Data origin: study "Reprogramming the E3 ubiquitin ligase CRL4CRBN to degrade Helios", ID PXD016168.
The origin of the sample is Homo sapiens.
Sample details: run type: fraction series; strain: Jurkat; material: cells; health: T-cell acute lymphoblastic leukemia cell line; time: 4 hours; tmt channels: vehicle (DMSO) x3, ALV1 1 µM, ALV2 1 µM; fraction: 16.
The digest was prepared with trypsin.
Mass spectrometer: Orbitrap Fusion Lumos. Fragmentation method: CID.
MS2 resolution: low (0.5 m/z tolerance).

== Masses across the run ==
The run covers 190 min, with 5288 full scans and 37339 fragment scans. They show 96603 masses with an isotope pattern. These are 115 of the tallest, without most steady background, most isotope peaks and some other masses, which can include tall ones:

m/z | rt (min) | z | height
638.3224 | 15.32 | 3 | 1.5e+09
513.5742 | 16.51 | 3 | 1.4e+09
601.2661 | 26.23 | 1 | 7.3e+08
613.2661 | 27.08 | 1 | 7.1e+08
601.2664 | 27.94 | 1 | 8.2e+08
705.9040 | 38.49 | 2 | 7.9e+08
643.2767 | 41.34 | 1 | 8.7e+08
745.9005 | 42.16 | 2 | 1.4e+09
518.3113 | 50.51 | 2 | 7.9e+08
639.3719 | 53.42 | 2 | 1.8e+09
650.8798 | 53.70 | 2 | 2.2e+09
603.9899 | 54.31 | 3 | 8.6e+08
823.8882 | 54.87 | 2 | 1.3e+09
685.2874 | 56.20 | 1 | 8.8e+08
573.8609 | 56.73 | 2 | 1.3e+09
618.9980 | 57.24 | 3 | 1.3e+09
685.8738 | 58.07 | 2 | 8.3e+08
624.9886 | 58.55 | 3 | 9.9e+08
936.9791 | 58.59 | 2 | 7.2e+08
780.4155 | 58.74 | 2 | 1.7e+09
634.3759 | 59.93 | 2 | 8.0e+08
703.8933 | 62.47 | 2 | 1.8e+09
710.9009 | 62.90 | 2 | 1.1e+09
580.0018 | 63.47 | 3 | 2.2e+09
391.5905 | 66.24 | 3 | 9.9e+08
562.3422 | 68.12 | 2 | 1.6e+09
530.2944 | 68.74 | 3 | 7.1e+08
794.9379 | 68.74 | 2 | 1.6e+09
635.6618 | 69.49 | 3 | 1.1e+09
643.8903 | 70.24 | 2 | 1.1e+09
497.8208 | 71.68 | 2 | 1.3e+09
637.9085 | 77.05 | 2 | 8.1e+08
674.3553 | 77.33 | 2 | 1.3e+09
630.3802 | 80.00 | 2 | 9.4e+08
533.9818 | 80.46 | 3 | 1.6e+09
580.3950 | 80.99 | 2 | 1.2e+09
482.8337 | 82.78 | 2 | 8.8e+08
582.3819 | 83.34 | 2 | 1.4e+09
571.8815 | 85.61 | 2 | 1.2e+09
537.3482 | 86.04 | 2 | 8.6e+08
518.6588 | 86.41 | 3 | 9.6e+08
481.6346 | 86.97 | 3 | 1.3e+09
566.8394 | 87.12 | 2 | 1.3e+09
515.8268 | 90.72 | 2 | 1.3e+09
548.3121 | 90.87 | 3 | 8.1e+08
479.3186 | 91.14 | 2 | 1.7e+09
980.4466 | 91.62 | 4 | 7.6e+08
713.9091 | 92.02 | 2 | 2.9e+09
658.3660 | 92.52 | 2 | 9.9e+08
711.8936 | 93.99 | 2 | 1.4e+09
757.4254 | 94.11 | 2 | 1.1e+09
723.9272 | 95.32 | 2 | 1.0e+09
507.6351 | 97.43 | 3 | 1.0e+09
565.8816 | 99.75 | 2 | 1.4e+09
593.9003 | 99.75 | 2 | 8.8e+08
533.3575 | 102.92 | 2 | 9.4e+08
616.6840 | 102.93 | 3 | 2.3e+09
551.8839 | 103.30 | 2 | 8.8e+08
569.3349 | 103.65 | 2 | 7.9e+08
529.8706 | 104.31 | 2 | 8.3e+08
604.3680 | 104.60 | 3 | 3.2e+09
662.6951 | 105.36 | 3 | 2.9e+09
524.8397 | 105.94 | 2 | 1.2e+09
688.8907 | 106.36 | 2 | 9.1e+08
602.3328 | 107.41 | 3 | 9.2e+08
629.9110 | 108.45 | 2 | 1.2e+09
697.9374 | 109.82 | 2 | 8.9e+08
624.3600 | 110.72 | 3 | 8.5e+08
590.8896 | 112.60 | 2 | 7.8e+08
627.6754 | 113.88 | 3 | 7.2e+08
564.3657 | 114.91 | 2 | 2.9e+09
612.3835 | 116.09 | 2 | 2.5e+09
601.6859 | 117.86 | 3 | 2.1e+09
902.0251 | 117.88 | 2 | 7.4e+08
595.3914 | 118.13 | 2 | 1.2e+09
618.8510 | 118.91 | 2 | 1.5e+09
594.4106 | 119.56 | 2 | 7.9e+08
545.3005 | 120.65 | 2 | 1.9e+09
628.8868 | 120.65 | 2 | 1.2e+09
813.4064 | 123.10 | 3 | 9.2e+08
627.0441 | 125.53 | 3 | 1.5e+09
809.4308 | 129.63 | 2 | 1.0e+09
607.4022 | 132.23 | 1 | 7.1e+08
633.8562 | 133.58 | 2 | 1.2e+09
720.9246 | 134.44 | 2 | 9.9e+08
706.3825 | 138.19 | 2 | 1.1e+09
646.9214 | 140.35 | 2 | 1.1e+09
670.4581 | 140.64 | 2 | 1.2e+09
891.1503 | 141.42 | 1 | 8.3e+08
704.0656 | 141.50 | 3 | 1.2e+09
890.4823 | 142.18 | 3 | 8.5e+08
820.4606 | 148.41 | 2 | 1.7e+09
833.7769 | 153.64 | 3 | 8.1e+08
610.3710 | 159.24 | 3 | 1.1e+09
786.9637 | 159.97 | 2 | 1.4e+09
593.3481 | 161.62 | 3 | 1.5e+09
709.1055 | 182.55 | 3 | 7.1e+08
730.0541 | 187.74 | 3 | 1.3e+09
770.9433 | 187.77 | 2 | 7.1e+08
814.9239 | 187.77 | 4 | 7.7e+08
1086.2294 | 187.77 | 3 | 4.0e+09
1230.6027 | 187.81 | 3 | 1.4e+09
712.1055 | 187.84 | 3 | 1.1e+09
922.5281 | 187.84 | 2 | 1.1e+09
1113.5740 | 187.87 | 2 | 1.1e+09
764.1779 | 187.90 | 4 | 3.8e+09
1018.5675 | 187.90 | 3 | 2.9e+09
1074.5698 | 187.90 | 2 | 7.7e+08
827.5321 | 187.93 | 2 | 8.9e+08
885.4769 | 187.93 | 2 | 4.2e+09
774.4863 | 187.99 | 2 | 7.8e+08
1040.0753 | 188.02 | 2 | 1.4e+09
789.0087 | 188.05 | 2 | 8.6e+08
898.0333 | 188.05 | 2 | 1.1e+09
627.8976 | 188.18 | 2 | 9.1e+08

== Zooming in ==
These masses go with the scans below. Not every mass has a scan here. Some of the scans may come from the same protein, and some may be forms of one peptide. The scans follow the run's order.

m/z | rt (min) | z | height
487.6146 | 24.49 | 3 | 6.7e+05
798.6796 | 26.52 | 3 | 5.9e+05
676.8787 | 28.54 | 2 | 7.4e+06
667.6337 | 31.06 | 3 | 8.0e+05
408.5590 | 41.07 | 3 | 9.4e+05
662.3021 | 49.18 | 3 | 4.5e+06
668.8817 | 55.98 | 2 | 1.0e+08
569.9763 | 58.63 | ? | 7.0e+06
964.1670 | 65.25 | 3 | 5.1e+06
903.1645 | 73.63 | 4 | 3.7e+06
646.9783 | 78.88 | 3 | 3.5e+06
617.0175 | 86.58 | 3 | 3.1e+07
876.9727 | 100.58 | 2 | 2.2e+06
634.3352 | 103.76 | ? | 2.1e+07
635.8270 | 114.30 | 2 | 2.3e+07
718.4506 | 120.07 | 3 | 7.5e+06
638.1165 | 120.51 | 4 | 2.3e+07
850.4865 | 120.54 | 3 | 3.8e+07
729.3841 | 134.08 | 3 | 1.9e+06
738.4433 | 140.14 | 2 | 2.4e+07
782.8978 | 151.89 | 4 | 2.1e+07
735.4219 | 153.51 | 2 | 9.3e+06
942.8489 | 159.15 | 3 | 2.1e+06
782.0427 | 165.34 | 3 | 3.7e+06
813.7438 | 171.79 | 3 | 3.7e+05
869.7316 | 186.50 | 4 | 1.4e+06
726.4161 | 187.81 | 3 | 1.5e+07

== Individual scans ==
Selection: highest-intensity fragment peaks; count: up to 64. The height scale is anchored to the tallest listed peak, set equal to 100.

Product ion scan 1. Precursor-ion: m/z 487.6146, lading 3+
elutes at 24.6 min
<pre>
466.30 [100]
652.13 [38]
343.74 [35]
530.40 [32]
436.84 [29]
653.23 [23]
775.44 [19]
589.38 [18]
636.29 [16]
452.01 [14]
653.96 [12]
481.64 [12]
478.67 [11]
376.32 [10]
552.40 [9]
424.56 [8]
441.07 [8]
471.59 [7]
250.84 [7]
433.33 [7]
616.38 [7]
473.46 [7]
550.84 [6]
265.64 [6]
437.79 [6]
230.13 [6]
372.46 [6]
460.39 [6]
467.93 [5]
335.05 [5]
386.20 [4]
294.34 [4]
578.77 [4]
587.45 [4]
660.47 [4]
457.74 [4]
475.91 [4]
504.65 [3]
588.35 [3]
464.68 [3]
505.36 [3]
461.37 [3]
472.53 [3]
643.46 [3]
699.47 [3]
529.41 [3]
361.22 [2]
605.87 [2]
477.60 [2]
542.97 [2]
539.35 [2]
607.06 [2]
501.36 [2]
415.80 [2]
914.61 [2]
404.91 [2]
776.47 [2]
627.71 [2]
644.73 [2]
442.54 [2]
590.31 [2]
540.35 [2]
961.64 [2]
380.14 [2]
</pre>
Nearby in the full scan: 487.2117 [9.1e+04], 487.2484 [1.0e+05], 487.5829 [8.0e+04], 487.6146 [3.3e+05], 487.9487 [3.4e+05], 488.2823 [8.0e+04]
Peak labels: y1 +K[+229.1629] = 376.32 | y2 +G = 433.33 | y3 +P = 530.40 | y4^2 +R = 343.74 | y6^2 +AD = 436.84 | y7^2 +E = 501.36 | y8^2 +V = 550.84 | b1 +[+229.1629]-M = 361.22 | b2 +V = 460.39 | b3 +E = 589.38 | b4 +A = 660.47 | b5 +D = 775.44 | b6^2 +R = 466.30 | precursor-18^3 = 481.64 | b3 isotope = 590.31 | b5 isotope = 776.47
Putative IDs:
1. [+229.1629]-MVEADRPGK[+229.1629] (99%)
Source protein: RNA-binding motif protein, X chromosome (RBMX, P38159) (or a close relative)

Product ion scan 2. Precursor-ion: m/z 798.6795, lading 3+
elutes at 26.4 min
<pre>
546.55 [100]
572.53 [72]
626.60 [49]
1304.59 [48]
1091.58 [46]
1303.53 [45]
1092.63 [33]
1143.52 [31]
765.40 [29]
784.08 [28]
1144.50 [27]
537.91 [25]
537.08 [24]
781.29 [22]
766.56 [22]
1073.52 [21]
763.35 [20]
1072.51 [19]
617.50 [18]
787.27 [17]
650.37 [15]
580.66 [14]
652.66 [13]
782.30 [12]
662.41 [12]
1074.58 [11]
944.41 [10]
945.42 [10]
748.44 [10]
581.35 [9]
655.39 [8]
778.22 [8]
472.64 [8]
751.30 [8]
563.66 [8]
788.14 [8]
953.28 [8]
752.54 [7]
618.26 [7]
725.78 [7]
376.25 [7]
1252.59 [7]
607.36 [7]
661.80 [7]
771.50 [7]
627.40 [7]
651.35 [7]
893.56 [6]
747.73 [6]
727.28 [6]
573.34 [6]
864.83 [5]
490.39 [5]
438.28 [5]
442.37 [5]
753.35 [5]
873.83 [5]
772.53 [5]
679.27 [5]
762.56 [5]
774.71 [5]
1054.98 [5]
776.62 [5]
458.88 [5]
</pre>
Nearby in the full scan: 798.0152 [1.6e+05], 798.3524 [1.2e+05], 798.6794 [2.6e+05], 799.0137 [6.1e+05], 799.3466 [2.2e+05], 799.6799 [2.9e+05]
Peak labels: y1 +K[+229.1629] = 376.25 | y2 +N = 490.39 | y3 +C[+57.0215] = 650.37 | y4 +D = 765.40 | y5 +Q = 893.56 | y7 +PT = 1091.58 | y7^2 = 546.55 | y8^2 +C[+57.0215] = 626.60 | y9^2 +A = 661.80 | y10^2 +Q = 725.78 | b4 = 781.29 | b5 +Y = 944.41 | b6 +Q = 1072.51 | b7 +A = 1143.52 | b7^2 = 572.53 | b8 +C[+57.0215] = 1303.53 | b10^2 +PT = 751.30 | y4-17 = 748.44 | y7-18 = 1073.52 | y8-18^2 = 617.50 | b4-18 = 763.35 | b8^2 or y9-18^2 = 652.66 | y3 isotope = 651.35 | b4 isotope = 782.30 | y7-18 isotope = 1074.58 | y7 isotope = 1092.63 | b7 isotope = 1144.50
Putative IDs:
1. [+229.1629]-EN[+0.9840]C[+57.0215]M[+15.9949]YQAC[+57.0215]PTQDC[+57.0215]NK[+229.1629] (95%)
Source protein: Replication protein A 70 kDa DNA-binding subunit (RPA1, P27694)

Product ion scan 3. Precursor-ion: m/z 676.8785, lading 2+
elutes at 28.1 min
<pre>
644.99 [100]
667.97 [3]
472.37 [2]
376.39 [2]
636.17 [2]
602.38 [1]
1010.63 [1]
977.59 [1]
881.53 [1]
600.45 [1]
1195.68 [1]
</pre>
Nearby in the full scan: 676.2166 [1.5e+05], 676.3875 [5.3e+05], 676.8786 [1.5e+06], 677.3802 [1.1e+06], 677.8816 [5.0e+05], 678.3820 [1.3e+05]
Peak labels: y1 +K[+229.1629] = 376.39 | y5 = 881.53 | y6 +E = 1010.63 | b2 +[+229.1629]-LE = 472.37 | b3 +Q = 600.45 | b6 +M[+15.9949]TE = 977.59 | precursor-18^2 = 667.97
Putative IDs:
1. [+229.1629]-LEQM[+15.9949]TEK[+229.1629] (90%)
Source protein: RNA polymerase-associated protein RTF1 homolog (RTF1, Q92541)

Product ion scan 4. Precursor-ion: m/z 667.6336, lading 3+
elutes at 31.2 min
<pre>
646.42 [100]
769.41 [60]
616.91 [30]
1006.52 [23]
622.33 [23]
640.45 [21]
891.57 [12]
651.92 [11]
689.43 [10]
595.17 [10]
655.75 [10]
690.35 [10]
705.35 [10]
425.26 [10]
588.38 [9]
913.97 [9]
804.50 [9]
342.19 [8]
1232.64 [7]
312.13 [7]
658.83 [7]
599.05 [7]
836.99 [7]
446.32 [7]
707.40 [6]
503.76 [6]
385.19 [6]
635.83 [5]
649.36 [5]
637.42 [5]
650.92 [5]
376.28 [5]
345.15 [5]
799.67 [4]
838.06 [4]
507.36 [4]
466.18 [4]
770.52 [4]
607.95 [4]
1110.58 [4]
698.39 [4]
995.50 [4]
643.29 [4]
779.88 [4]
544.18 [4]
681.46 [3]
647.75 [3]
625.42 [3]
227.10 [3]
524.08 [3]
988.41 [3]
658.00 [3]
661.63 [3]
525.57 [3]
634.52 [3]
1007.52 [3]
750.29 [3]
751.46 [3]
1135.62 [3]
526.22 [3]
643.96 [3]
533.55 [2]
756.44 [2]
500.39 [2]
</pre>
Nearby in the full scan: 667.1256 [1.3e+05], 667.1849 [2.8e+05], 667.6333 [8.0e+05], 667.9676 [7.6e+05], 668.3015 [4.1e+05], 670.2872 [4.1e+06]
Peak labels: y3 +LHR = 425.26 | y4 +Y = 588.38 | y5 +T = 689.43 | y6 +D = 804.50 | y7 +S = 891.57 | y7^2 = 446.32 | y8 +D = 1006.52 | y8^2 = 503.76 | y9 +E = 1135.62 | y10 +P = 1232.64 | y10^2 = 616.91 | b2 +[+229.1629]-NY = 507.36 | b3 +D = 622.33 | b4 +M[+15.9949] = 769.41 | b6 +PE = 995.50 | b7 +D = 1110.58 | b10^2 +SDT = 707.40 | b13^2 +YLH = 913.97 | b11-18^2 = 779.88 | b4 isotope = 770.52 | y8 isotope = 1007.52
Putative IDs:
1. [+229.1629]-NYDM[+15.9949]PEDSDTYLHR (99%)
Source protein: Spliceosome RNA helicase DDX39B (DDX39B, Q13838) (or a close relative)

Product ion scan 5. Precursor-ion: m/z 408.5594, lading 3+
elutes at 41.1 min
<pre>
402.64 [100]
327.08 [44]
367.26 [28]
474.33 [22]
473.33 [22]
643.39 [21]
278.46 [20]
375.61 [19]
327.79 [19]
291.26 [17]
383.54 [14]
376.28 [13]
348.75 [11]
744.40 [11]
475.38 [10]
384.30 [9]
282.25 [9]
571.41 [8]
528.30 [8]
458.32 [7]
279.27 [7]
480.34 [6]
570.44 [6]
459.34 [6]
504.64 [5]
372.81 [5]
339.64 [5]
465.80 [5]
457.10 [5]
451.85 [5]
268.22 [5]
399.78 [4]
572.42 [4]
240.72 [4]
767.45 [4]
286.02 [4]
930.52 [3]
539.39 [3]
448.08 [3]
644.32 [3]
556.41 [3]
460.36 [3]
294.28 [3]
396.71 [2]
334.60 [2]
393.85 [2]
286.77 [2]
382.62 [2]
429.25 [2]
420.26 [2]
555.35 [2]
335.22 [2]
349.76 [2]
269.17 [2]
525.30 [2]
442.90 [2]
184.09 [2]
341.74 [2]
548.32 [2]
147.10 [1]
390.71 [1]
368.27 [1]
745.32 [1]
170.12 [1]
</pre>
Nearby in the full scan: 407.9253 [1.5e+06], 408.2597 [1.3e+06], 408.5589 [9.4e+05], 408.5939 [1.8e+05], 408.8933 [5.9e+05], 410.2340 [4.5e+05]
Peak labels: y6^2 = 429.25 | b1 +[+229.1629]-H = 367.26 | b3^2 +ER = 327.08 | b4^2 +I = 383.54 | b5^2 +H = 451.85 | precursor-18^3 = 402.64 | b1 isotope = 368.27
Putative IDs:
1. [+229.1629]-HERIHM[+15.9949]R (95%)
Source protein: Zinc finger protein 799 (ZNF799, Q96GE5) (or a close relative)

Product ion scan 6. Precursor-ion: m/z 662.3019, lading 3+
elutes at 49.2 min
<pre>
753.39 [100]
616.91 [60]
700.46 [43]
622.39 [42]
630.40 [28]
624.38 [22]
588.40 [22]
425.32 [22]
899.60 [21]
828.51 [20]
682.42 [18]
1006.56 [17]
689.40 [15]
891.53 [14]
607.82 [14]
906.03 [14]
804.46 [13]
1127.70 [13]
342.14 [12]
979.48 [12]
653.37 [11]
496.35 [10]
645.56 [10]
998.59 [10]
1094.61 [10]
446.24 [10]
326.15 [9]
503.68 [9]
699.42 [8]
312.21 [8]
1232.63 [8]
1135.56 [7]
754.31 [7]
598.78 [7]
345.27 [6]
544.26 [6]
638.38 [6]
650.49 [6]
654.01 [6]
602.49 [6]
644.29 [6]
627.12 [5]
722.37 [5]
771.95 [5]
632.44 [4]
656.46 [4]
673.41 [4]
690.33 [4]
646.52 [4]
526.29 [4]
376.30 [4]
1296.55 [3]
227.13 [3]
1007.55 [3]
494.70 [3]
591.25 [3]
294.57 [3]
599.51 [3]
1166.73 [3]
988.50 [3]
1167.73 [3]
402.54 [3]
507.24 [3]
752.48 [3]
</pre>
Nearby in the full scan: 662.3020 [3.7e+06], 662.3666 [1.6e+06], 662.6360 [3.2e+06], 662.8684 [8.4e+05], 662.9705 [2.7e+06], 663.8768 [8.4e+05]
Compared with scan 4, the neutral mass is about 16.00 Da lighter. Shared peaks include scan 4's y6, y7, y7^2, y8, y8^2, y9, y10 and y10^2. Shifted by that mass, divided by the ion's charge: that scan's b4 to 753.39, b6 to 979.48, b7 to 1094.61, b10^2 to 699.42, b13^2 to 906.03.
Peak labels: y2 +HR = 312.21 | y3 +L = 425.32 | y4 +Y = 588.40 | y5 +T = 689.40 | y5^2 = 345.27 | y6 +D = 804.46 | y7 +S = 891.53 | y7^2 = 446.24 | y8 +D = 1006.56 | y8^2 = 503.68 | y9 +E = 1135.56 | y10 +P = 1232.63 | y10^2 = 616.91 | y11^2 +M = 682.42 | b2 +[+229.1629]-NY = 507.24 | b3 +D = 622.39 | b4 +M = 753.39 | b6 +PE = 979.48 | b7 +D = 1094.61 | b8^2 +S = 591.25 | b9 +D = 1296.55 | b10^2 +T = 699.42 | b13^2 +YLH = 906.03 | y8-18 = 988.50 | y10-18^2 = 607.82 | y11-18^2 = 673.41 | b11-18^2 = 771.95 | b12-18^2 = 828.51 | b4 isotope = 754.31 | y8 isotope = 1007.55
Putative IDs:
1. [+229.1629]-NYDMPEDSDTYLHR (99%)
Source protein: Spliceosome RNA helicase DDX39B (DDX39B, Q13838) (or a close relative)

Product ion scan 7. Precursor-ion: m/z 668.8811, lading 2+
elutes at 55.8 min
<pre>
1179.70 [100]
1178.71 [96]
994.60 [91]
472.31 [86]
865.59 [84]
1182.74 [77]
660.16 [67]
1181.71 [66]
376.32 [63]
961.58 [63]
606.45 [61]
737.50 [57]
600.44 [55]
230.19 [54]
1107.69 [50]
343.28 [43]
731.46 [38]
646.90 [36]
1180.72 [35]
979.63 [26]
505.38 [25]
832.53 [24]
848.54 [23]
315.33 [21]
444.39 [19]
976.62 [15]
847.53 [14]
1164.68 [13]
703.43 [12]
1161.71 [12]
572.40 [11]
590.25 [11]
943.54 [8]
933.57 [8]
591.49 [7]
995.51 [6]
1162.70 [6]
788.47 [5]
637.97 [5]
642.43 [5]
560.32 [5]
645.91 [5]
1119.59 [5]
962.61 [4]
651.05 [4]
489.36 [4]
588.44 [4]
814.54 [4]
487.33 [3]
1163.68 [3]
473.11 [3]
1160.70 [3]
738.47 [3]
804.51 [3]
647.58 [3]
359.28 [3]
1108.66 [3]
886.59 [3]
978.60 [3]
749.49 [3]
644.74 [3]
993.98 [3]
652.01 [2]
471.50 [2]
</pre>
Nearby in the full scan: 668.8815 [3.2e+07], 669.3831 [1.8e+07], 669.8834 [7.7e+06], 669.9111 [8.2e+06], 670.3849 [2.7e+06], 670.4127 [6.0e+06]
Relative to scan 3, this peptide measures about 15.99 Da lighter. The peaks in common include scan 3's b2, b3 and y1. Moved by the same mass: scan 3's b6 to 961.58, y5 to 865.59, y6 to 994.60.
Peak labels: y1 +K[+229.1629] = 376.32 | y2 +E = 505.38 | y3 +T = 606.45 | y4 +M = 737.50 | y5 +Q = 865.59 | y6 +E = 994.60 | b1 +[+229.1629]-L = 343.28 | b2 +E = 472.31 | b3 +Q = 600.44 | b4 +M = 731.46 | b5 +T = 832.53 | b6 +E = 961.58 | y1-17 = 359.28 | y2-18 = 487.33 | y3-18 = 588.44 | y5-18 = 847.53 | y5-17 = 848.54 | y6-18 = 976.62 | b5-18 = 814.54 | b6-18 = 943.54 | a1 = 315.33 | a2 = 444.39 | a3 = 572.40 | a4 = 703.43 | a5 = 804.51 | a6 = 933.57 | precursor-18^2 = 660.16 | b2 isotope = 473.11 | y4 isotope = 738.47 | b6 isotope = 962.61 | y6 isotope = 995.51
Putative IDs:
1. [+229.1629]-LEQMTEK[+229.1629] (99%)
Source protein: RNA polymerase-associated protein RTF1 homolog (RTF1, Q92541)

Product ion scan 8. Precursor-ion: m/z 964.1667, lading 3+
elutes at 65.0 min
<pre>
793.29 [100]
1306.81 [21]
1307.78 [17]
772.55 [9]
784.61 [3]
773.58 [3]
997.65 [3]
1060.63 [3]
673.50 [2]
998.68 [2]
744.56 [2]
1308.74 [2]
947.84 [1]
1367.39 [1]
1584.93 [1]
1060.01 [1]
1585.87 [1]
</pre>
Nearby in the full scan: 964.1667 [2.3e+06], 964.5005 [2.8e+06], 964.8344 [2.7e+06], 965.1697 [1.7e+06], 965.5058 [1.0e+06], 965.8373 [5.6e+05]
Peak labels: y11 = 1584.93 | y11^2 = 793.29 | b5 = 673.50 | b6 +V = 772.55 | b8 +PQ = 997.65 | b11 +PPD = 1306.81 | b6 isotope = 773.58 | b8 isotope = 998.68 | b11 isotope = 1307.78 | y11 isotope = 1585.87
Putative IDs:
1. [+229.1629]-AVESGVPQPPDPPVQRDEEEEK[+229.1629] (60%)
Source protein: BRCA2 and CDKN1A-interacting protein (BCCIP, Q9P287), if the peptide is right

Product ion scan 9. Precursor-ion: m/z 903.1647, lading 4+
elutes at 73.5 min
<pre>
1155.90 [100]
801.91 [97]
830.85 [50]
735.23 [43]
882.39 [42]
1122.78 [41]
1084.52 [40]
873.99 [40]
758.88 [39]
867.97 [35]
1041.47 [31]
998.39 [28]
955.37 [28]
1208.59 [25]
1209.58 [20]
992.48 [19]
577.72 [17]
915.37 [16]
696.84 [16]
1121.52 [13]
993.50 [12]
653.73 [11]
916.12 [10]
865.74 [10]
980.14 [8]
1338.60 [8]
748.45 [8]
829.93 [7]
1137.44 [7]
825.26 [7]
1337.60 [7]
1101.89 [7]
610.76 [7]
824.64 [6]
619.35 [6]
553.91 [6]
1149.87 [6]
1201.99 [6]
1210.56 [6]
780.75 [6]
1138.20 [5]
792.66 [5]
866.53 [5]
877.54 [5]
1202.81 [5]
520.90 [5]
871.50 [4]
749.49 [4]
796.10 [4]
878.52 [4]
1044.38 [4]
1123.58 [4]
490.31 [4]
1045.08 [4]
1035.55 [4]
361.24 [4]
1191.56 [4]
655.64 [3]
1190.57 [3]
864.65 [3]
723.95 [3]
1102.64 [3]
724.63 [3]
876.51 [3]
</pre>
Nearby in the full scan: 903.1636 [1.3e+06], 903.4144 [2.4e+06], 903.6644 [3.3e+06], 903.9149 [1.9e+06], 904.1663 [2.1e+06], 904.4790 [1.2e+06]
Peak labels: no ion series assigned
Putative IDs: none found

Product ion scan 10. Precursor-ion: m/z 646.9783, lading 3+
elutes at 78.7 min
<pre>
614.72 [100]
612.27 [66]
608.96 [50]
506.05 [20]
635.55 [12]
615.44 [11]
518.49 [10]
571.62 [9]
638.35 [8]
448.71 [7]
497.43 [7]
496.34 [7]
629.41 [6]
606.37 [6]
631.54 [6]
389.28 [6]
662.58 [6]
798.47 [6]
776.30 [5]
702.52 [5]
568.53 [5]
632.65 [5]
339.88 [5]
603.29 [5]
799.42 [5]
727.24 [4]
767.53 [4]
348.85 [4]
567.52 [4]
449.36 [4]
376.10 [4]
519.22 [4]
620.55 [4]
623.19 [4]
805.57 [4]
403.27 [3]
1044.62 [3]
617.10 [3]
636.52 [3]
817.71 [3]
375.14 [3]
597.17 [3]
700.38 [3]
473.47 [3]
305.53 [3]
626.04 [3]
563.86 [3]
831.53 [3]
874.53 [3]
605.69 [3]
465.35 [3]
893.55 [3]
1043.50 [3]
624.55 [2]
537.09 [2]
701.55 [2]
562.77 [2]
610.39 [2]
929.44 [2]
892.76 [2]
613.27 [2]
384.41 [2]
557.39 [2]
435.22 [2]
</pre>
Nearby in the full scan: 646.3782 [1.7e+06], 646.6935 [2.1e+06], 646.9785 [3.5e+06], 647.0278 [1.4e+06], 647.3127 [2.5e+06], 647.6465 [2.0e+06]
Peak labels: y3 +TLR = 389.28 | y4 +E = 518.49 | y5 +L = 631.54 | y6 +S[+79.9663] = 798.47 | y7 +M = 929.44 | y8 +N = 1043.50 | b2 +[+229.1629]-EH = 496.34 | b5 +ISA = 767.53 | b7^2 +EN = 506.05 | b8^2 +M = 571.62 | y6-98 = 700.38 | y7-98 = 831.53 | b10-98^2 = 662.58 | precursor-98^3 = 614.72
Putative IDs:
1. [+229.1629]-EHISAENMS[+79.9663]LETLR (95%)
Source protein: DNA repair protein XRCC4 (XRCC4, Q13426)

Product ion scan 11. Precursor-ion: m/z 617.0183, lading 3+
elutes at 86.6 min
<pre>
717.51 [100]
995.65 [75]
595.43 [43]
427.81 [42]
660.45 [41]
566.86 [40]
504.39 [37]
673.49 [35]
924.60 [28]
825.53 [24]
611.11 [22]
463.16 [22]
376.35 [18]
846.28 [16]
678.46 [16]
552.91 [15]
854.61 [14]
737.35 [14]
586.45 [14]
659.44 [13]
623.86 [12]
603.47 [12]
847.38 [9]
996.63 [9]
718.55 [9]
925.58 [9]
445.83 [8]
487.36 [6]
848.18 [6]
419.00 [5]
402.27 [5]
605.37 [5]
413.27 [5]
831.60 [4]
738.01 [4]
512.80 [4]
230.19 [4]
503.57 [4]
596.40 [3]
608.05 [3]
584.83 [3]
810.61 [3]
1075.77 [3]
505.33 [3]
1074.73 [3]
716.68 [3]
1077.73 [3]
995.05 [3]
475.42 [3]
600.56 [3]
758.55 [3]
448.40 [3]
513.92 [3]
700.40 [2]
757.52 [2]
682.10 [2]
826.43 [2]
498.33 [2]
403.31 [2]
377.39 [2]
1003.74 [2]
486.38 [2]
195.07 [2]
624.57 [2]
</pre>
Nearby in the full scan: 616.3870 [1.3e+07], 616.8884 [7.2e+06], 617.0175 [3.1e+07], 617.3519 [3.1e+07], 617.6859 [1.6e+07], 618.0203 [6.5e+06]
Peak labels: y1 +K[+229.1629] = 376.35 | y2 +Q = 504.39 | y3 +V = 603.47 | y4 +G = 660.45 | y5 +G = 717.51 | y6 +H = 854.61 | y6^2 = 427.81 | y8^2 +VA = 512.80 | b2 +[+229.1629]-FA = 448.40 | b4 +TE = 678.46 | b5 +F = 825.53 | b6 +V = 924.60 | b7 +A = 995.65 | b7^2 = 498.33 | b8^2 +H = 566.86 | b9^2 +G = 595.43 | b10^2 +G = 623.86 | b11^2 +V = 673.49 | y2-18 = 486.38 | y2-17 = 487.36 | b6^2 or y7^2 = 463.16 | b12^2 or y12^2 = 737.35 | precursor-18^3 = 611.11 | y2 isotope = 505.33 | y5 isotope = 718.55 | b5 isotope = 826.43 | b7 isotope = 996.63
Putative IDs:
1. [+229.1629]-FATEFVAHGGVQK[+229.1629] (99%)
Source protein: DDB1- and CUL4-associated factor 1 (DCAF1, Q9Y4B6)

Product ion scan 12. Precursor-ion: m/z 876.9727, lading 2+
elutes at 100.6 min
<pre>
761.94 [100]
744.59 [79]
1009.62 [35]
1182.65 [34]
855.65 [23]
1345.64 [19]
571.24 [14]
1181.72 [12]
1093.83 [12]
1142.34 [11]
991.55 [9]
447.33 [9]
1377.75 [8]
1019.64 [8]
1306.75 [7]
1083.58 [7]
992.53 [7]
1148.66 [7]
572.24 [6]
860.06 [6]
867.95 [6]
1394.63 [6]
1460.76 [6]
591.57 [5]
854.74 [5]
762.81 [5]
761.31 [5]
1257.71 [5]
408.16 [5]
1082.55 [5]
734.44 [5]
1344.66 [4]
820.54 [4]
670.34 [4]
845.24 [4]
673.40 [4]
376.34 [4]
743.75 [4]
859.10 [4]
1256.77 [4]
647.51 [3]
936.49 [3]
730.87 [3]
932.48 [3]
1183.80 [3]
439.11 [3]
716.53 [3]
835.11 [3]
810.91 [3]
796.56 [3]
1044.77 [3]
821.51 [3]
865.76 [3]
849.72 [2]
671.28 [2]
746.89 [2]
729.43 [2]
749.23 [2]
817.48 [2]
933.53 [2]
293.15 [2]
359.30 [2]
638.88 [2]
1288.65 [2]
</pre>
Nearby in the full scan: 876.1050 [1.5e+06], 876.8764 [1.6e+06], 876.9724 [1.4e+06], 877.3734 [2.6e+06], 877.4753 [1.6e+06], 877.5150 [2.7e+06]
Peak labels: y1 +K[+229.1629] = 376.34 | y2 +A = 447.33 | y4 +SI = 647.51 | y5 +P = 744.59 | y7 +FQ = 1019.64 | y8 +E = 1148.66 | b6 = 734.44 | b8 +FQ = 1009.62 | b11 +PSI = 1306.75 | b12 +A = 1377.75 | y1-17 = 359.30 | y6-17 = 855.65 | b6-18 = 716.53 | b8-18 = 991.55 | b11-18 = 1288.65
Putative IDs:
1. FLESQEFQPSIAK[+229.1629] (99%)
Source protein: Serine/threonine-protein phosphatase 2A 56 kDa regulatory subunit epsilon isoform (PPP2R5E, Q16537)

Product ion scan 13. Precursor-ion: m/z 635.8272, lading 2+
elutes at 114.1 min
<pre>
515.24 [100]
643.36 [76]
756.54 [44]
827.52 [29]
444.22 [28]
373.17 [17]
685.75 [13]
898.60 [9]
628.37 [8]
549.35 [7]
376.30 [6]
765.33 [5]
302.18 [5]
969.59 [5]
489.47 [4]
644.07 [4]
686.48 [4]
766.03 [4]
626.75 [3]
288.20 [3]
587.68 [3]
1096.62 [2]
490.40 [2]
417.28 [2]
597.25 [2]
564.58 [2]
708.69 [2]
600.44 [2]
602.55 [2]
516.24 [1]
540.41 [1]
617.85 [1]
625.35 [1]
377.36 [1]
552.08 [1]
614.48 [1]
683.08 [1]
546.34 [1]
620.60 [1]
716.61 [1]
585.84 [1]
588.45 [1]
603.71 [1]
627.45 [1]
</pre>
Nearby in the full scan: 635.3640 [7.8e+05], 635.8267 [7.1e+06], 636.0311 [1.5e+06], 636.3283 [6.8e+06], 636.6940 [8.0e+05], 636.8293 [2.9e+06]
Peak labels: y2 +IR = 288.20 | y3 +E = 417.28 | y4 +E = 546.34 | y5 +P = 643.36 | y6 +L = 756.54 | y7 +A = 827.52 | y8 +A = 898.60 | y9 +A = 969.59 | y10^2 +Q = 549.35 | b2 +[+42.0106]-MQ = 302.18 | b3 +A = 373.17 | b4 +A = 444.22 | b5 +A = 515.24 | b6 +L = 628.37 | b10 = 1096.62 | b5 isotope = 516.24
Putative IDs:
1. [+42.0106]-MQAAALPEEIR (99%)
Source protein: Src kinase-associated phosphoprotein 1 (SKAP1, Q86WV1)

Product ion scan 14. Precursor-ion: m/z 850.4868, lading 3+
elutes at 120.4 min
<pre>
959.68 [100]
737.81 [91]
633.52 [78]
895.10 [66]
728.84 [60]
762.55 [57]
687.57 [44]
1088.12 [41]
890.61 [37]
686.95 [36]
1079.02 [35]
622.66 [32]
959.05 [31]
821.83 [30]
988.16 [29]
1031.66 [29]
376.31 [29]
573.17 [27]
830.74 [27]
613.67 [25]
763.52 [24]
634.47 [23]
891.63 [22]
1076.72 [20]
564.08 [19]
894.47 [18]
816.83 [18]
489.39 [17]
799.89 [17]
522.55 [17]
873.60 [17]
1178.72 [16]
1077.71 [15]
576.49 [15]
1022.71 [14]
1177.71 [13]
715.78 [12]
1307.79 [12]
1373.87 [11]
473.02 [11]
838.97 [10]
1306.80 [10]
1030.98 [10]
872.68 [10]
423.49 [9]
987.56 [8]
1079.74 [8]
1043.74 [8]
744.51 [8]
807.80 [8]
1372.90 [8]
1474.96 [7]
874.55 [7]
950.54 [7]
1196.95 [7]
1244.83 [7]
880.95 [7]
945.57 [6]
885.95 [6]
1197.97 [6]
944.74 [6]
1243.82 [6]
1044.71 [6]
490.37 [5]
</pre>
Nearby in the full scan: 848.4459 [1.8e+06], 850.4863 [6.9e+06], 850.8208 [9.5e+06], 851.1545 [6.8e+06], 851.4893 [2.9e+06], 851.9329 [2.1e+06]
Peak labels: y1 +K[+229.1629] = 376.31 | y2 +L = 489.39 | y3 +S = 576.49 | y4 +G = 633.52 | y5 +E = 762.55 | y6 +Q = 890.61 | y7 +W = 1076.72 | y8 +T = 1177.71 | y9 +E = 1306.80 | b3^2 +[+229.1629]-K[+229.1629]EE = 423.49 | b4 +V = 944.74 | b4^2 = 473.02 | b5 +V = 1043.74 | b5^2 = 522.55 | b6^2 +T = 573.17 | b7 +V = 1243.82 | b7^2 = 622.66 | b8 +E = 1372.90 | b8^2 = 686.95 | b9^2 +T = 737.81 | b10^2 +W = 830.74 | b11^2 +Q = 894.47 | b12^2 +E = 959.05 | b13^2 +G = 987.56 | b14^2 +S = 1030.98 | y5-18 = 744.51 | y6-18 = 872.68 | y6-17 = 873.60 | y2 isotope = 490.37 | y4 isotope = 634.47 | y5 isotope = 763.52 | y6-17 isotope = 874.55 | y6 isotope = 891.63 | b5 isotope = 1044.71 | y7 isotope = 1077.71
Putative IDs:
1. [+229.1629]-K[+229.1629]EEVVTVETWQEGSLK[+229.1629] (99%)
Source protein: Glutathione S-transferase P (GSTP1, P09211)

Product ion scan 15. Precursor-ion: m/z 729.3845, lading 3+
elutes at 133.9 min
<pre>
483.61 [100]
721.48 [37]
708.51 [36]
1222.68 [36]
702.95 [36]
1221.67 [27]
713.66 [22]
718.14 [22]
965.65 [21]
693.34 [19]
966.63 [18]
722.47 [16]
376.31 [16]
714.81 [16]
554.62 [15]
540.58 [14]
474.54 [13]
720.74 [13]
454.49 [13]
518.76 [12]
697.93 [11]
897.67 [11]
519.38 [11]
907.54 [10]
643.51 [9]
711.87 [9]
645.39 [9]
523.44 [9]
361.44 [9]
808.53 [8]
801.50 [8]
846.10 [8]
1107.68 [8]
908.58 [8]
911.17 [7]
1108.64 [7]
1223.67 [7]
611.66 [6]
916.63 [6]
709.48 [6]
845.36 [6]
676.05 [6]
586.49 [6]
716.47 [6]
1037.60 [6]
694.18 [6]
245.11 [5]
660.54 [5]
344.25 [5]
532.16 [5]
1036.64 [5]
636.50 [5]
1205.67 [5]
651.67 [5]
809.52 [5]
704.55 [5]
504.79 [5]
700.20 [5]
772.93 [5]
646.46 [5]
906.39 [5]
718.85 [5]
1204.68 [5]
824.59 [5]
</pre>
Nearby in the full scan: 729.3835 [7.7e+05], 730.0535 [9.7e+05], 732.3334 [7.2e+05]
Peak labels: y1 +K[+229.1629] = 376.31 | y2 +F = 523.44 | y4 +PT = 721.48 | y4^2 = 361.44 | y6 +PM[+15.9949] = 965.65 | y6^2 = 483.61 | y7^2 +N = 540.58 | b1 +[+229.1629]-N = 344.25 | b4 +PGF = 645.39 | b5 +Y = 808.53 | b6 +V = 907.54 | b6^2 = 454.49 | b7 +E = 1036.64 | b7^2 = 518.76 | b8 +A = 1107.68 | b8^2 = 554.62 | b9 +N = 1221.67 | y4-17 = 704.55 | b9-17 = 1204.68 | b12-18^2 = 772.93 | b4 isotope = 646.46 | y4 isotope = 722.47 | b5 isotope = 809.52 | b8 isotope = 1108.64
Putative IDs:
1. [+229.1629]-NPGFYVEANPM[+15.9949]PTFK[+229.1629] (99%)
Source protein: 1-phosphatidylinositol 4,5-bisphosphate phosphodiesterase gamma-1 (PLCG1, P19174)

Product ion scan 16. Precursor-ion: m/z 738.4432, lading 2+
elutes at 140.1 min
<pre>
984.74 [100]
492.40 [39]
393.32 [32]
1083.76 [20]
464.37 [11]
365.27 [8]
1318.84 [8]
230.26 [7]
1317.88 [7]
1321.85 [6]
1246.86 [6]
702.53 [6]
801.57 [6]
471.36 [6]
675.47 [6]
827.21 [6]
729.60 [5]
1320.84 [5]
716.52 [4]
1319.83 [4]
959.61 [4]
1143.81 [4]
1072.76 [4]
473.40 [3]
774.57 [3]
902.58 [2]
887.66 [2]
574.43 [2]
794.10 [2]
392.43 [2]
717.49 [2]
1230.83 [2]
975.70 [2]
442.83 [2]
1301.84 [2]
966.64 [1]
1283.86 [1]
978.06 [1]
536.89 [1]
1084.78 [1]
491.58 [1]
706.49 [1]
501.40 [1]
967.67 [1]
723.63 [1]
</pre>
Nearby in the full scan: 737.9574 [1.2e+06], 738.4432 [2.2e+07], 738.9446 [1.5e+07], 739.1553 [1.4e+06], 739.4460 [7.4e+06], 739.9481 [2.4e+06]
Peak labels: y6 = 574.43 | y7 +T = 675.47 | y8 +V = 774.57 | y9 +L = 887.66 | y10 +P = 984.74 | y11 +V = 1083.76 | b1 +[+229.1629]-Y = 393.32 | b2 +V = 492.40 | b4 +PL = 702.53 | b5 +V = 801.57 | b6 +T = 902.58 | b7 +G = 959.61 | b8 +L = 1072.76 | b9 +A = 1143.81 | b10 +S = 1230.83 | b11 +A = 1301.84 | y10-18 = 966.64 | b11-18 = 1283.86 | a1 = 365.27 | a2 = 464.37 | precursor-18^2 = 729.60 | y11 isotope = 1084.78
Putative IDs:
1. [+229.1629]-YVPLVTGLASAR (99%)
Source protein: F-box only protein 38 (FBXO38, Q6PIJ6)

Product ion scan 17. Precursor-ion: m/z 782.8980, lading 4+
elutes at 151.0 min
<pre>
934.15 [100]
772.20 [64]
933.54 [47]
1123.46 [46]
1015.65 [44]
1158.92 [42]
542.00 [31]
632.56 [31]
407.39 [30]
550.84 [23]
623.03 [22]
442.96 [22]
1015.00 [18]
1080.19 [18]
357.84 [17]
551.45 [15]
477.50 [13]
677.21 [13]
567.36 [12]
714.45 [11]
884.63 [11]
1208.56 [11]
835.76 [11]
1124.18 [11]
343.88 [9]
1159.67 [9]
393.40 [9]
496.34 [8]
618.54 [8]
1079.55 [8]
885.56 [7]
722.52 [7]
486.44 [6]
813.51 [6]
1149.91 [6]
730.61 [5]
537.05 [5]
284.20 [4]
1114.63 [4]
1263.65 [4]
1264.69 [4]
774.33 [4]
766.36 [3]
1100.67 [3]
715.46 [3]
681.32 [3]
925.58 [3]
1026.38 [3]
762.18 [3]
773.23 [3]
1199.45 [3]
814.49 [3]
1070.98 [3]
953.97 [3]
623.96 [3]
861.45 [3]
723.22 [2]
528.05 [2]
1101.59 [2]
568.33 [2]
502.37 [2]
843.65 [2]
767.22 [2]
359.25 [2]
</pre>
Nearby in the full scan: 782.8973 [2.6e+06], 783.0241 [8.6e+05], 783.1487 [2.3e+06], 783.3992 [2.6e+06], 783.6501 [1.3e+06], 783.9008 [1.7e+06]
Peak labels: y4 = 502.37 | y9 = 1114.63 | y12^2 +SIE = 722.52 | y14^2 +IL = 835.76 | y16^2 +PV = 933.54 | y17^2 +Y = 1015.00 | y17^3 = 677.21 | y18^2 +E = 1079.55 | y19^2 +S = 1123.46 | y20^2 +A = 1158.92 | y21^2 +V = 1208.56 | b1 +[+229.1629]-E = 359.25 | b2 +H = 496.34 | b3 +A = 567.36 | b3^2 = 284.20 | b4 +F = 714.45 | b4^2 = 357.84 | b5 +V = 813.51 | b5^2 = 407.39 | b6 +A = 884.63 | b6^2 = 442.96 | b7^2 +S = 486.44 | b8 +E = 1100.67 | b8^2 = 550.84 | b9 +Y = 1263.65 | b9^2 = 632.56 | b11^2 +PV = 730.61 | b13^2 +IL = 843.65 | b7-18^2 = 477.50 | b3 isotope = 568.33 | b4 isotope = 715.46 | b5 isotope = 814.49 | b6 isotope = 885.56 | b8 isotope = 1101.59 | b9 isotope = 1264.69
Putative IDs:
1. [+229.1629]-EHAFVASEYPVILSIEDHC[+57.0215]SIAQQR (99%)
Source protein: 1-phosphatidylinositol 4,5-bisphosphate phosphodiesterase gamma-1 (PLCG1, P19174)

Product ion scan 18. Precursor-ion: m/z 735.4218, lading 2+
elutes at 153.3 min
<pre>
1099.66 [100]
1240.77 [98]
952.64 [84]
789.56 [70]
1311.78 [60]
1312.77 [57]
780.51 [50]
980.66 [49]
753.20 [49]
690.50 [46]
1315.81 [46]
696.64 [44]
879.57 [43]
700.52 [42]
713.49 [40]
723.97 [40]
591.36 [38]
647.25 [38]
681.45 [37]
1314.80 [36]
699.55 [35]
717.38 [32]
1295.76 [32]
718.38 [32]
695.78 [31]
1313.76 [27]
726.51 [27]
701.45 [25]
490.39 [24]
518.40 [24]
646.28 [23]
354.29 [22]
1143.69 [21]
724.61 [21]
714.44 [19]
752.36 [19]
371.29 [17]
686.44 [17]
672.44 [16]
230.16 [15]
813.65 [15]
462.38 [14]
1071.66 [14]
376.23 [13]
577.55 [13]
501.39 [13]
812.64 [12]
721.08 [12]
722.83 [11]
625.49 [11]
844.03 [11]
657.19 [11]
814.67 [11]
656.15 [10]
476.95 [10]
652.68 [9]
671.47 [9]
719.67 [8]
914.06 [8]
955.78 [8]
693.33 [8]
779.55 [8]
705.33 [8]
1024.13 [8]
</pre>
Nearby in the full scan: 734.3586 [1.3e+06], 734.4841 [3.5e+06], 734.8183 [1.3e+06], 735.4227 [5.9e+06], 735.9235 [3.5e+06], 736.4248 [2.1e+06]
Peak labels: y3 +PVR = 371.29 | y4 +F = 518.40 | y5 +Y = 681.45 | y6 +V = 780.51 | y7 +V = 879.57 | y8 +T = 980.66 | y9 +Y = 1143.69 | b2 +[+229.1629]-PY = 490.39 | b3 +T = 591.36 | b4 +V = 690.50 | b5 +V = 789.56 | b6 +Y = 952.64 | b7 +F = 1099.66 | b9 +PV = 1295.76 | y3-17 = 354.29 | y4-17 = 501.39 | b4-18 = 672.44 | a2 = 462.38 | a7 = 1071.66 | precursor-18^2 = 726.51
Putative IDs:
1. [+229.1629]-PYTVVYFPVR (99%)
Source protein: Glutathione S-transferase P (GSTP1, P09211)

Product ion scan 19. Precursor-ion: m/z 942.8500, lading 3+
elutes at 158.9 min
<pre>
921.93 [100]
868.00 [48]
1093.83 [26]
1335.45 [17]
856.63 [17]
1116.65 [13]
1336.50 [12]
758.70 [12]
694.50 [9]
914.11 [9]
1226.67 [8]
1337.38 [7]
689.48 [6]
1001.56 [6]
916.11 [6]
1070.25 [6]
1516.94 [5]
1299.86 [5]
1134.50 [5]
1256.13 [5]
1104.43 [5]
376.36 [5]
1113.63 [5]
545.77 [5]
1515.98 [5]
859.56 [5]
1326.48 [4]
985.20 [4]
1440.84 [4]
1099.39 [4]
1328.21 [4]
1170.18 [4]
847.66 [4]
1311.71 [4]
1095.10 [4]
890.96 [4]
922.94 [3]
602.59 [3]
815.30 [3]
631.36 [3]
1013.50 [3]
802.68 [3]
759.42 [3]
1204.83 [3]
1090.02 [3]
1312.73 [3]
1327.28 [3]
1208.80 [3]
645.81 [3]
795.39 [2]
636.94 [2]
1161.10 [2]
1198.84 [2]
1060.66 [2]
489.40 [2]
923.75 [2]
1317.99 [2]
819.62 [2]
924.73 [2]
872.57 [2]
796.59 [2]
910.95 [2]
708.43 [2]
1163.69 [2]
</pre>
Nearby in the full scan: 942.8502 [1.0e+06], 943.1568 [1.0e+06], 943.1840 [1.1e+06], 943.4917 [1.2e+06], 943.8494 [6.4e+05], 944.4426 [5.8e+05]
Peak labels: y1 +K[+229.1629] = 376.36 | y3 +NK[+229.1629] = 847.66 | y6 +DEI = 1204.83 | y7 +L = 1317.99 | y9 +PT = 1515.98 | y9^2 = 758.70 | y10^2 +L = 815.30 | b4 = 708.43 | b5 +S = 795.39 | b10 = 1311.71 | y7-18 = 1299.86 | b10 isotope = 1312.73 | y9 isotope = 1516.94
Putative IDs:
1. [+229.1629]-EAMFSAGM[+15.9949]QLPTLDEINK[+229.1629]K[+229.1629] (90%)
Source protein: RNA polymerase-associated protein RTF1 homolog (RTF1, Q92541)

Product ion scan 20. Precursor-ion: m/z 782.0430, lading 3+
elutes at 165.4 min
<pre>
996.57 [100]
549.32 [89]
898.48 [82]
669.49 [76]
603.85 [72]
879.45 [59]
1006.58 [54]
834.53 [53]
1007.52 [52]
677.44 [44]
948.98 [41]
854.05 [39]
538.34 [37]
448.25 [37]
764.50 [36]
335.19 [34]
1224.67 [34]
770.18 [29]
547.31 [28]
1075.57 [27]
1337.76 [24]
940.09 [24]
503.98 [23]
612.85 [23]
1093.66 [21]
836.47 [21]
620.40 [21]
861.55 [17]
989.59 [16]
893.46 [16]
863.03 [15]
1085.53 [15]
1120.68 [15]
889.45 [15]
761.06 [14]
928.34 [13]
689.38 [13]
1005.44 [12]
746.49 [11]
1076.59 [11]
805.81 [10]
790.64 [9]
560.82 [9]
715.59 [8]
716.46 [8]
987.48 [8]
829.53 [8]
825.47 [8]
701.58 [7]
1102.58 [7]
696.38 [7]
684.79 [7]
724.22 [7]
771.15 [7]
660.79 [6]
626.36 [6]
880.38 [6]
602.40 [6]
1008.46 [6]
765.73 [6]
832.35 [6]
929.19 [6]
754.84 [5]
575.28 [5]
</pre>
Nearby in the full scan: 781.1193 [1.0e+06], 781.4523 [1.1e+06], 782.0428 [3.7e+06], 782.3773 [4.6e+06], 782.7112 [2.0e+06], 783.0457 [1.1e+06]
Peak labels: y2 +C[+57.0215]R = 335.19 | y3 +L = 448.25 | y4 +T = 549.32 | y5 +A = 620.40 | y6 +G = 677.44 | y7 +S = 764.50 | y8 +D = 879.45 | y10 +LQ = 1120.68 | y10^2 = 560.82 | y11^2 +M = 626.36 | y14^2 +GLS = 754.84 | b4 = 689.38 | b5 +F = 836.47 | b6 +G = 893.46 | b7 +L = 1006.58 | b8 +S = 1093.66 | b8^2 = 547.31 | b9 +M = 1224.67 | b9^2 = 612.85 | b10 +L = 1337.76 | b10^2 = 669.49 | b13^2 +QDS = 834.53 | b14^2 +G = 863.03 | b15^2 +A = 898.48 | b16^2 +T = 948.98 | b17^2 +L = 1005.44 | b18^2 +C[+57.0215] = 1085.53 | y5-18 = 602.40 | y8-18 = 861.55 | y10-18 = 1102.58 | b7-17 = 989.59 | b8-18 = 1075.57 | b9-18^2 = 603.85 | b13-18^2 = 825.47 | b14-18^2 = 854.05 | b15-18^2 = 889.45 | b16-18^2 = 940.09 | b17-18^2 = 996.57 | b7^2 or y9^2 = 503.98 | y8 isotope = 880.38
Putative IDs:
1. [+229.1629]-ENTDFGLSMLQDSGATLC[+57.0215]R (99%)
Source protein: Protein EURL homolog (EURL, Q9NYK6)

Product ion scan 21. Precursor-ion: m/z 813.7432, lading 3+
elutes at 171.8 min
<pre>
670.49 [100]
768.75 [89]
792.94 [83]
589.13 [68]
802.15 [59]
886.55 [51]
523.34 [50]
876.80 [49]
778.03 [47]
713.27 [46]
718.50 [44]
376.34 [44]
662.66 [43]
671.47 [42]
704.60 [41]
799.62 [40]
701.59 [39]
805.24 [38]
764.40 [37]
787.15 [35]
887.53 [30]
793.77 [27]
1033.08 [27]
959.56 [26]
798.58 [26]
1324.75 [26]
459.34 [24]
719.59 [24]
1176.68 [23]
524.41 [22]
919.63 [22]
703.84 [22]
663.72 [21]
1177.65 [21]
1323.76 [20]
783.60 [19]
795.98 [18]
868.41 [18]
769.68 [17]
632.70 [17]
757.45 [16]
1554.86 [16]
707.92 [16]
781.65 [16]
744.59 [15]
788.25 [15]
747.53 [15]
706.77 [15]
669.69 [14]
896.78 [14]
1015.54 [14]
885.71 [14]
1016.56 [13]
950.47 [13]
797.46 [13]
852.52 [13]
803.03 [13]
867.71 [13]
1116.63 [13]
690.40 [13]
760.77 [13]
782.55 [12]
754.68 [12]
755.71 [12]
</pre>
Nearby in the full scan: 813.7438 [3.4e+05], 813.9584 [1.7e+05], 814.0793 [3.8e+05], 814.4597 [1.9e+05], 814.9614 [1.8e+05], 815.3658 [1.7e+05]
Peak labels: y1 +K[+229.1629] = 376.34 | y2 +M[+15.9949] = 523.34 | y3 +F = 670.49 | y4 +E = 799.62 | y5 +S = 886.55 | y6 +E = 1015.54 | y7 +T = 1116.63 | y8^2 +F = 632.70 | y10^2 +QE = 760.77 | b4 = 718.50 | b6 +SN = 919.63 | b8 +QE = 1176.68 | b8^2 = 589.13 | b9 +F = 1323.76 | b9^2 = 662.66 | b10^2 +T = 713.27 | b13^2 +ESE = 885.71 | y5-18 = 868.41 | y12-18^2 = 852.52 | y2 isotope = 524.41 | y3 isotope = 671.47 | b4 isotope = 719.59 | y5 isotope = 887.53 | b8 isotope = 1177.65
Putative IDs:
1. [+229.1629]-LEFVSNQEFTESEFM[+15.9949]K[+229.1629] (99%)
Source protein: RNA polymerase-associated protein RTF1 homolog (RTF1, Q92541)

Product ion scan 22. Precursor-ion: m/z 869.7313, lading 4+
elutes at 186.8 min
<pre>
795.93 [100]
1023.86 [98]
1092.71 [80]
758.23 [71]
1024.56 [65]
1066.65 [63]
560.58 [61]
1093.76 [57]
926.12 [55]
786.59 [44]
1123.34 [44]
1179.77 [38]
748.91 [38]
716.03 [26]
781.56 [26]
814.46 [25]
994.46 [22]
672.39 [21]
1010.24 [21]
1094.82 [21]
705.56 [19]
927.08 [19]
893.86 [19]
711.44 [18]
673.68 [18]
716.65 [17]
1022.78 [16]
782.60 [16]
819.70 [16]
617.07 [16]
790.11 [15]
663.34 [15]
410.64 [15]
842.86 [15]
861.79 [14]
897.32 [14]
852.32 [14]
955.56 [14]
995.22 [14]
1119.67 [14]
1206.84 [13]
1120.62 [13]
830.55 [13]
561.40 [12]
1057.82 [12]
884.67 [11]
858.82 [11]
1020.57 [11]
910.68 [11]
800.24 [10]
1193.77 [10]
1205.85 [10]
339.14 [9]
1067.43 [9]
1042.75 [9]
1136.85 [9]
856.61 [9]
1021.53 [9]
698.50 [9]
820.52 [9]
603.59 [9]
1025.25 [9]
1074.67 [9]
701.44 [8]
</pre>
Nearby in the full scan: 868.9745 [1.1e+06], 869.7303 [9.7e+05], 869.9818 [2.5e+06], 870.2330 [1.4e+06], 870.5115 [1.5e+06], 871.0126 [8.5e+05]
Peak labels: y7 = 781.56 | y10 +PLT = 1092.71 | y11 +L = 1205.85 | y11^2 = 603.59 | y13^2 +PQ = 716.03 | y17^2 = 897.32 | y19^2 +HG = 994.46 | y19^3 = 663.34 | y20^2 +G = 1022.78 | y22^3 +IS = 748.91 | y23^3 +L = 786.59 | b5 = 672.39 | b8 +FSN = 1020.57 | b9 +V = 1119.67 | b19^2 = 1023.86 | b21^3 +PQ = 758.23 | y10-18 = 1074.67 | b17-18^2 = 910.68 | b6 or y24^3 = 819.70 | y7 isotope = 782.60 | y10 isotope = 1093.76
Putative IDs:
1. [+229.1629]-QGSGLFSNVLISGHGPGAHPQLPLTPLTPTPR (99%)
Source protein: Transcriptional-regulating factor 1 (TRERF1, Q96PN7)

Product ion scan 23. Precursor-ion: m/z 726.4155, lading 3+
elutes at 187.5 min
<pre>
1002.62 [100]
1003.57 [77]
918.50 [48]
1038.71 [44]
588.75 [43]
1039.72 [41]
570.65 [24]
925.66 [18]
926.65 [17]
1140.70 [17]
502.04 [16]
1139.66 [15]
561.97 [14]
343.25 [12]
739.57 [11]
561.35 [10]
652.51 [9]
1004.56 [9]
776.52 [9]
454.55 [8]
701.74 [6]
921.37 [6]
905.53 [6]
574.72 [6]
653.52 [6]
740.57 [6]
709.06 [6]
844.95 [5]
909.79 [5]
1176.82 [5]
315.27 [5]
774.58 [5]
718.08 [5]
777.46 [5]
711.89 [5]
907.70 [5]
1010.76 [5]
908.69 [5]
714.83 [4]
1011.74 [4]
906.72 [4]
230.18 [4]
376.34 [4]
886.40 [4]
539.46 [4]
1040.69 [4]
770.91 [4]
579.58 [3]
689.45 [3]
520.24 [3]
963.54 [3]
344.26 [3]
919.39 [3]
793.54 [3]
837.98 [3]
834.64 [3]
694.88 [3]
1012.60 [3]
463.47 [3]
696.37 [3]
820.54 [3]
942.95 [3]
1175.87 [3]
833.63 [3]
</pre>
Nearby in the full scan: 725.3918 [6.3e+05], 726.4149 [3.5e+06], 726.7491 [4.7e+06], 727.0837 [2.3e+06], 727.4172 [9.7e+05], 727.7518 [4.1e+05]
Peak labels: y5 = 561.35 | y6 +Q = 689.45 | y7 +S = 776.52 | y8 +E = 905.53 | y9 +P = 1002.62 | y9^2 = 502.04 | y10 +H = 1139.66 | y10^2 = 570.65 | b1 +[+229.1629]-I = 343.25 | b3 +PV = 539.46 | b4 +L = 652.51 | b5 +S = 739.57 | b6 +W = 925.66 | b7 +I = 1038.71 | b8 +H = 1175.87 | b8^2 = 588.75 | b6-18 = 907.70 | a1 = 315.27 | a7 = 1010.76 | b5 isotope = 740.57 | y7 isotope = 777.46 | y8 isotope = 906.72 | y9 isotope = 1003.57
Putative IDs:
1. [+229.1629]-IPVLSWIHPESQATITR (99%)
Source protein: Phosphatidylinositol-3,5-bisphosphate 3-phosphatase MTMR2 (MTMR2, Q13614)

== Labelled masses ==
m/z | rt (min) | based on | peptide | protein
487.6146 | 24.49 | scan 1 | [+229.1629]-MVEADRPGK[+229.1629] | RBMX (or a close relative)
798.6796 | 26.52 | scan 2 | [+229.1629]-EN[+0.9840]C[+57.0215]M[+15.9949]YQAC[+57.0215]PTQDC[+57.0215]NK[+229.1629] | RPA1
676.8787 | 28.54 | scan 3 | [+229.1629]-LEQM[+15.9949]TEK[+229.1629] | RTF1
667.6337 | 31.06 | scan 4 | [+229.1629]-NYDM[+15.9949]PEDSDTYLHR | DDX39B (or a close relative)
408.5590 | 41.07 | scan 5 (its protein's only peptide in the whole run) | [+229.1629]-HERIHM[+15.9949]R | ZNF799 (or a close relative) (rests on one peptide)
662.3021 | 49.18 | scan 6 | [+229.1629]-NYDMPEDSDTYLHR | DDX39B (or a close relative)
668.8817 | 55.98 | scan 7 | [+229.1629]-LEQMTEK[+229.1629] | RTF1
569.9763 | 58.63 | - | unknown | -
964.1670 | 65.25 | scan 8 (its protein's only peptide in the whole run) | [+229.1629]-AVESGVPQPPDPPVQRDEEEEK[+229.1629] (uncertain) | BCCIP, if the peptide is right (rests on one peptide)
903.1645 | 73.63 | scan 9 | unknown | -
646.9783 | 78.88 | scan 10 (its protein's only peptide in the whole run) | [+229.1629]-EHISAENMS[+79.9663]LETLR | XRCC4 (rests on one peptide)
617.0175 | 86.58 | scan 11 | [+229.1629]-FATEFVAHGGVQK[+229.1629] | DCAF1
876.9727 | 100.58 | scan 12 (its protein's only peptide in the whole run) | FLESQEFQPSIAK[+229.1629] | PPP2R5E (rests on one peptide)
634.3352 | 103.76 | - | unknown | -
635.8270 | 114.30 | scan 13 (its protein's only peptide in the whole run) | [+42.0106]-MQAAALPEEIR | SKAP1 (rests on one peptide)
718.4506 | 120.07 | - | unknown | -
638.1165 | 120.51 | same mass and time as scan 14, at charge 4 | [+229.1629]-K[+229.1629]EEVVTVETWQEGSLK[+229.1629] | GSTP1
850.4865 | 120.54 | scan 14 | [+229.1629]-K[+229.1629]EEVVTVETWQEGSLK[+229.1629] | GSTP1
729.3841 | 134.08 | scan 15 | [+229.1629]-NPGFYVEANPM[+15.9949]PTFK[+229.1629] | PLCG1
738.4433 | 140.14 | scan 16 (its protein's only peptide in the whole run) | [+229.1629]-YVPLVTGLASAR | FBXO38 (rests on one peptide)
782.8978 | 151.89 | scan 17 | [+229.1629]-EHAFVASEYPVILSIEDHC[+57.0215]SIAQQR | PLCG1
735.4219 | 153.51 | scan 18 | [+229.1629]-PYTVVYFPVR | GSTP1
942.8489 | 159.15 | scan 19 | [+229.1629]-EAMFSAGM[+15.9949]QLPTLDEINK[+229.1629]K[+229.1629] | RTF1
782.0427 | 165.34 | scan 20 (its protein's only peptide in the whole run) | [+229.1629]-ENTDFGLSMLQDSGATLC[+57.0215]R | EURL (rests on one peptide)
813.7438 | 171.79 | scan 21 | [+229.1629]-LEFVSNQEFTESEFM[+15.9949]K[+229.1629] | RTF1
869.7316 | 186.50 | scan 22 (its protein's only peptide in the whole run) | [+229.1629]-QGSGLFSNVLISGHGPGAHPQLPLTPLTPTPR | TRERF1 (rests on one peptide)
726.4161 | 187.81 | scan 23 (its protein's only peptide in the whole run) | [+229.1629]-IPVLSWIHPESQATITR | MTMR2 (rests on one peptide)

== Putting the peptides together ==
- Scans 3, 7, 19 and 21: 3 peptides of RNA polymerase-associated protein RTF1 homolog (RTF1, Q92541). These scans cover residues 196-202, 439-454 and 457-475 of its 710 residues.
- Scans 14 and 18: 2 peptides of Glutathione S-transferase P (GSTP1, P09211). These scans cover residues 3-12 and 30-45 of its 210 residues.
- Scans 15 and 17: 2 peptides of 1-phosphatidylinositol 4,5-bisphosphate phosphodiesterase gamma-1 (PLCG1, P19174). These scans cover residues 399-423 and 779-793 of its 1290 residues.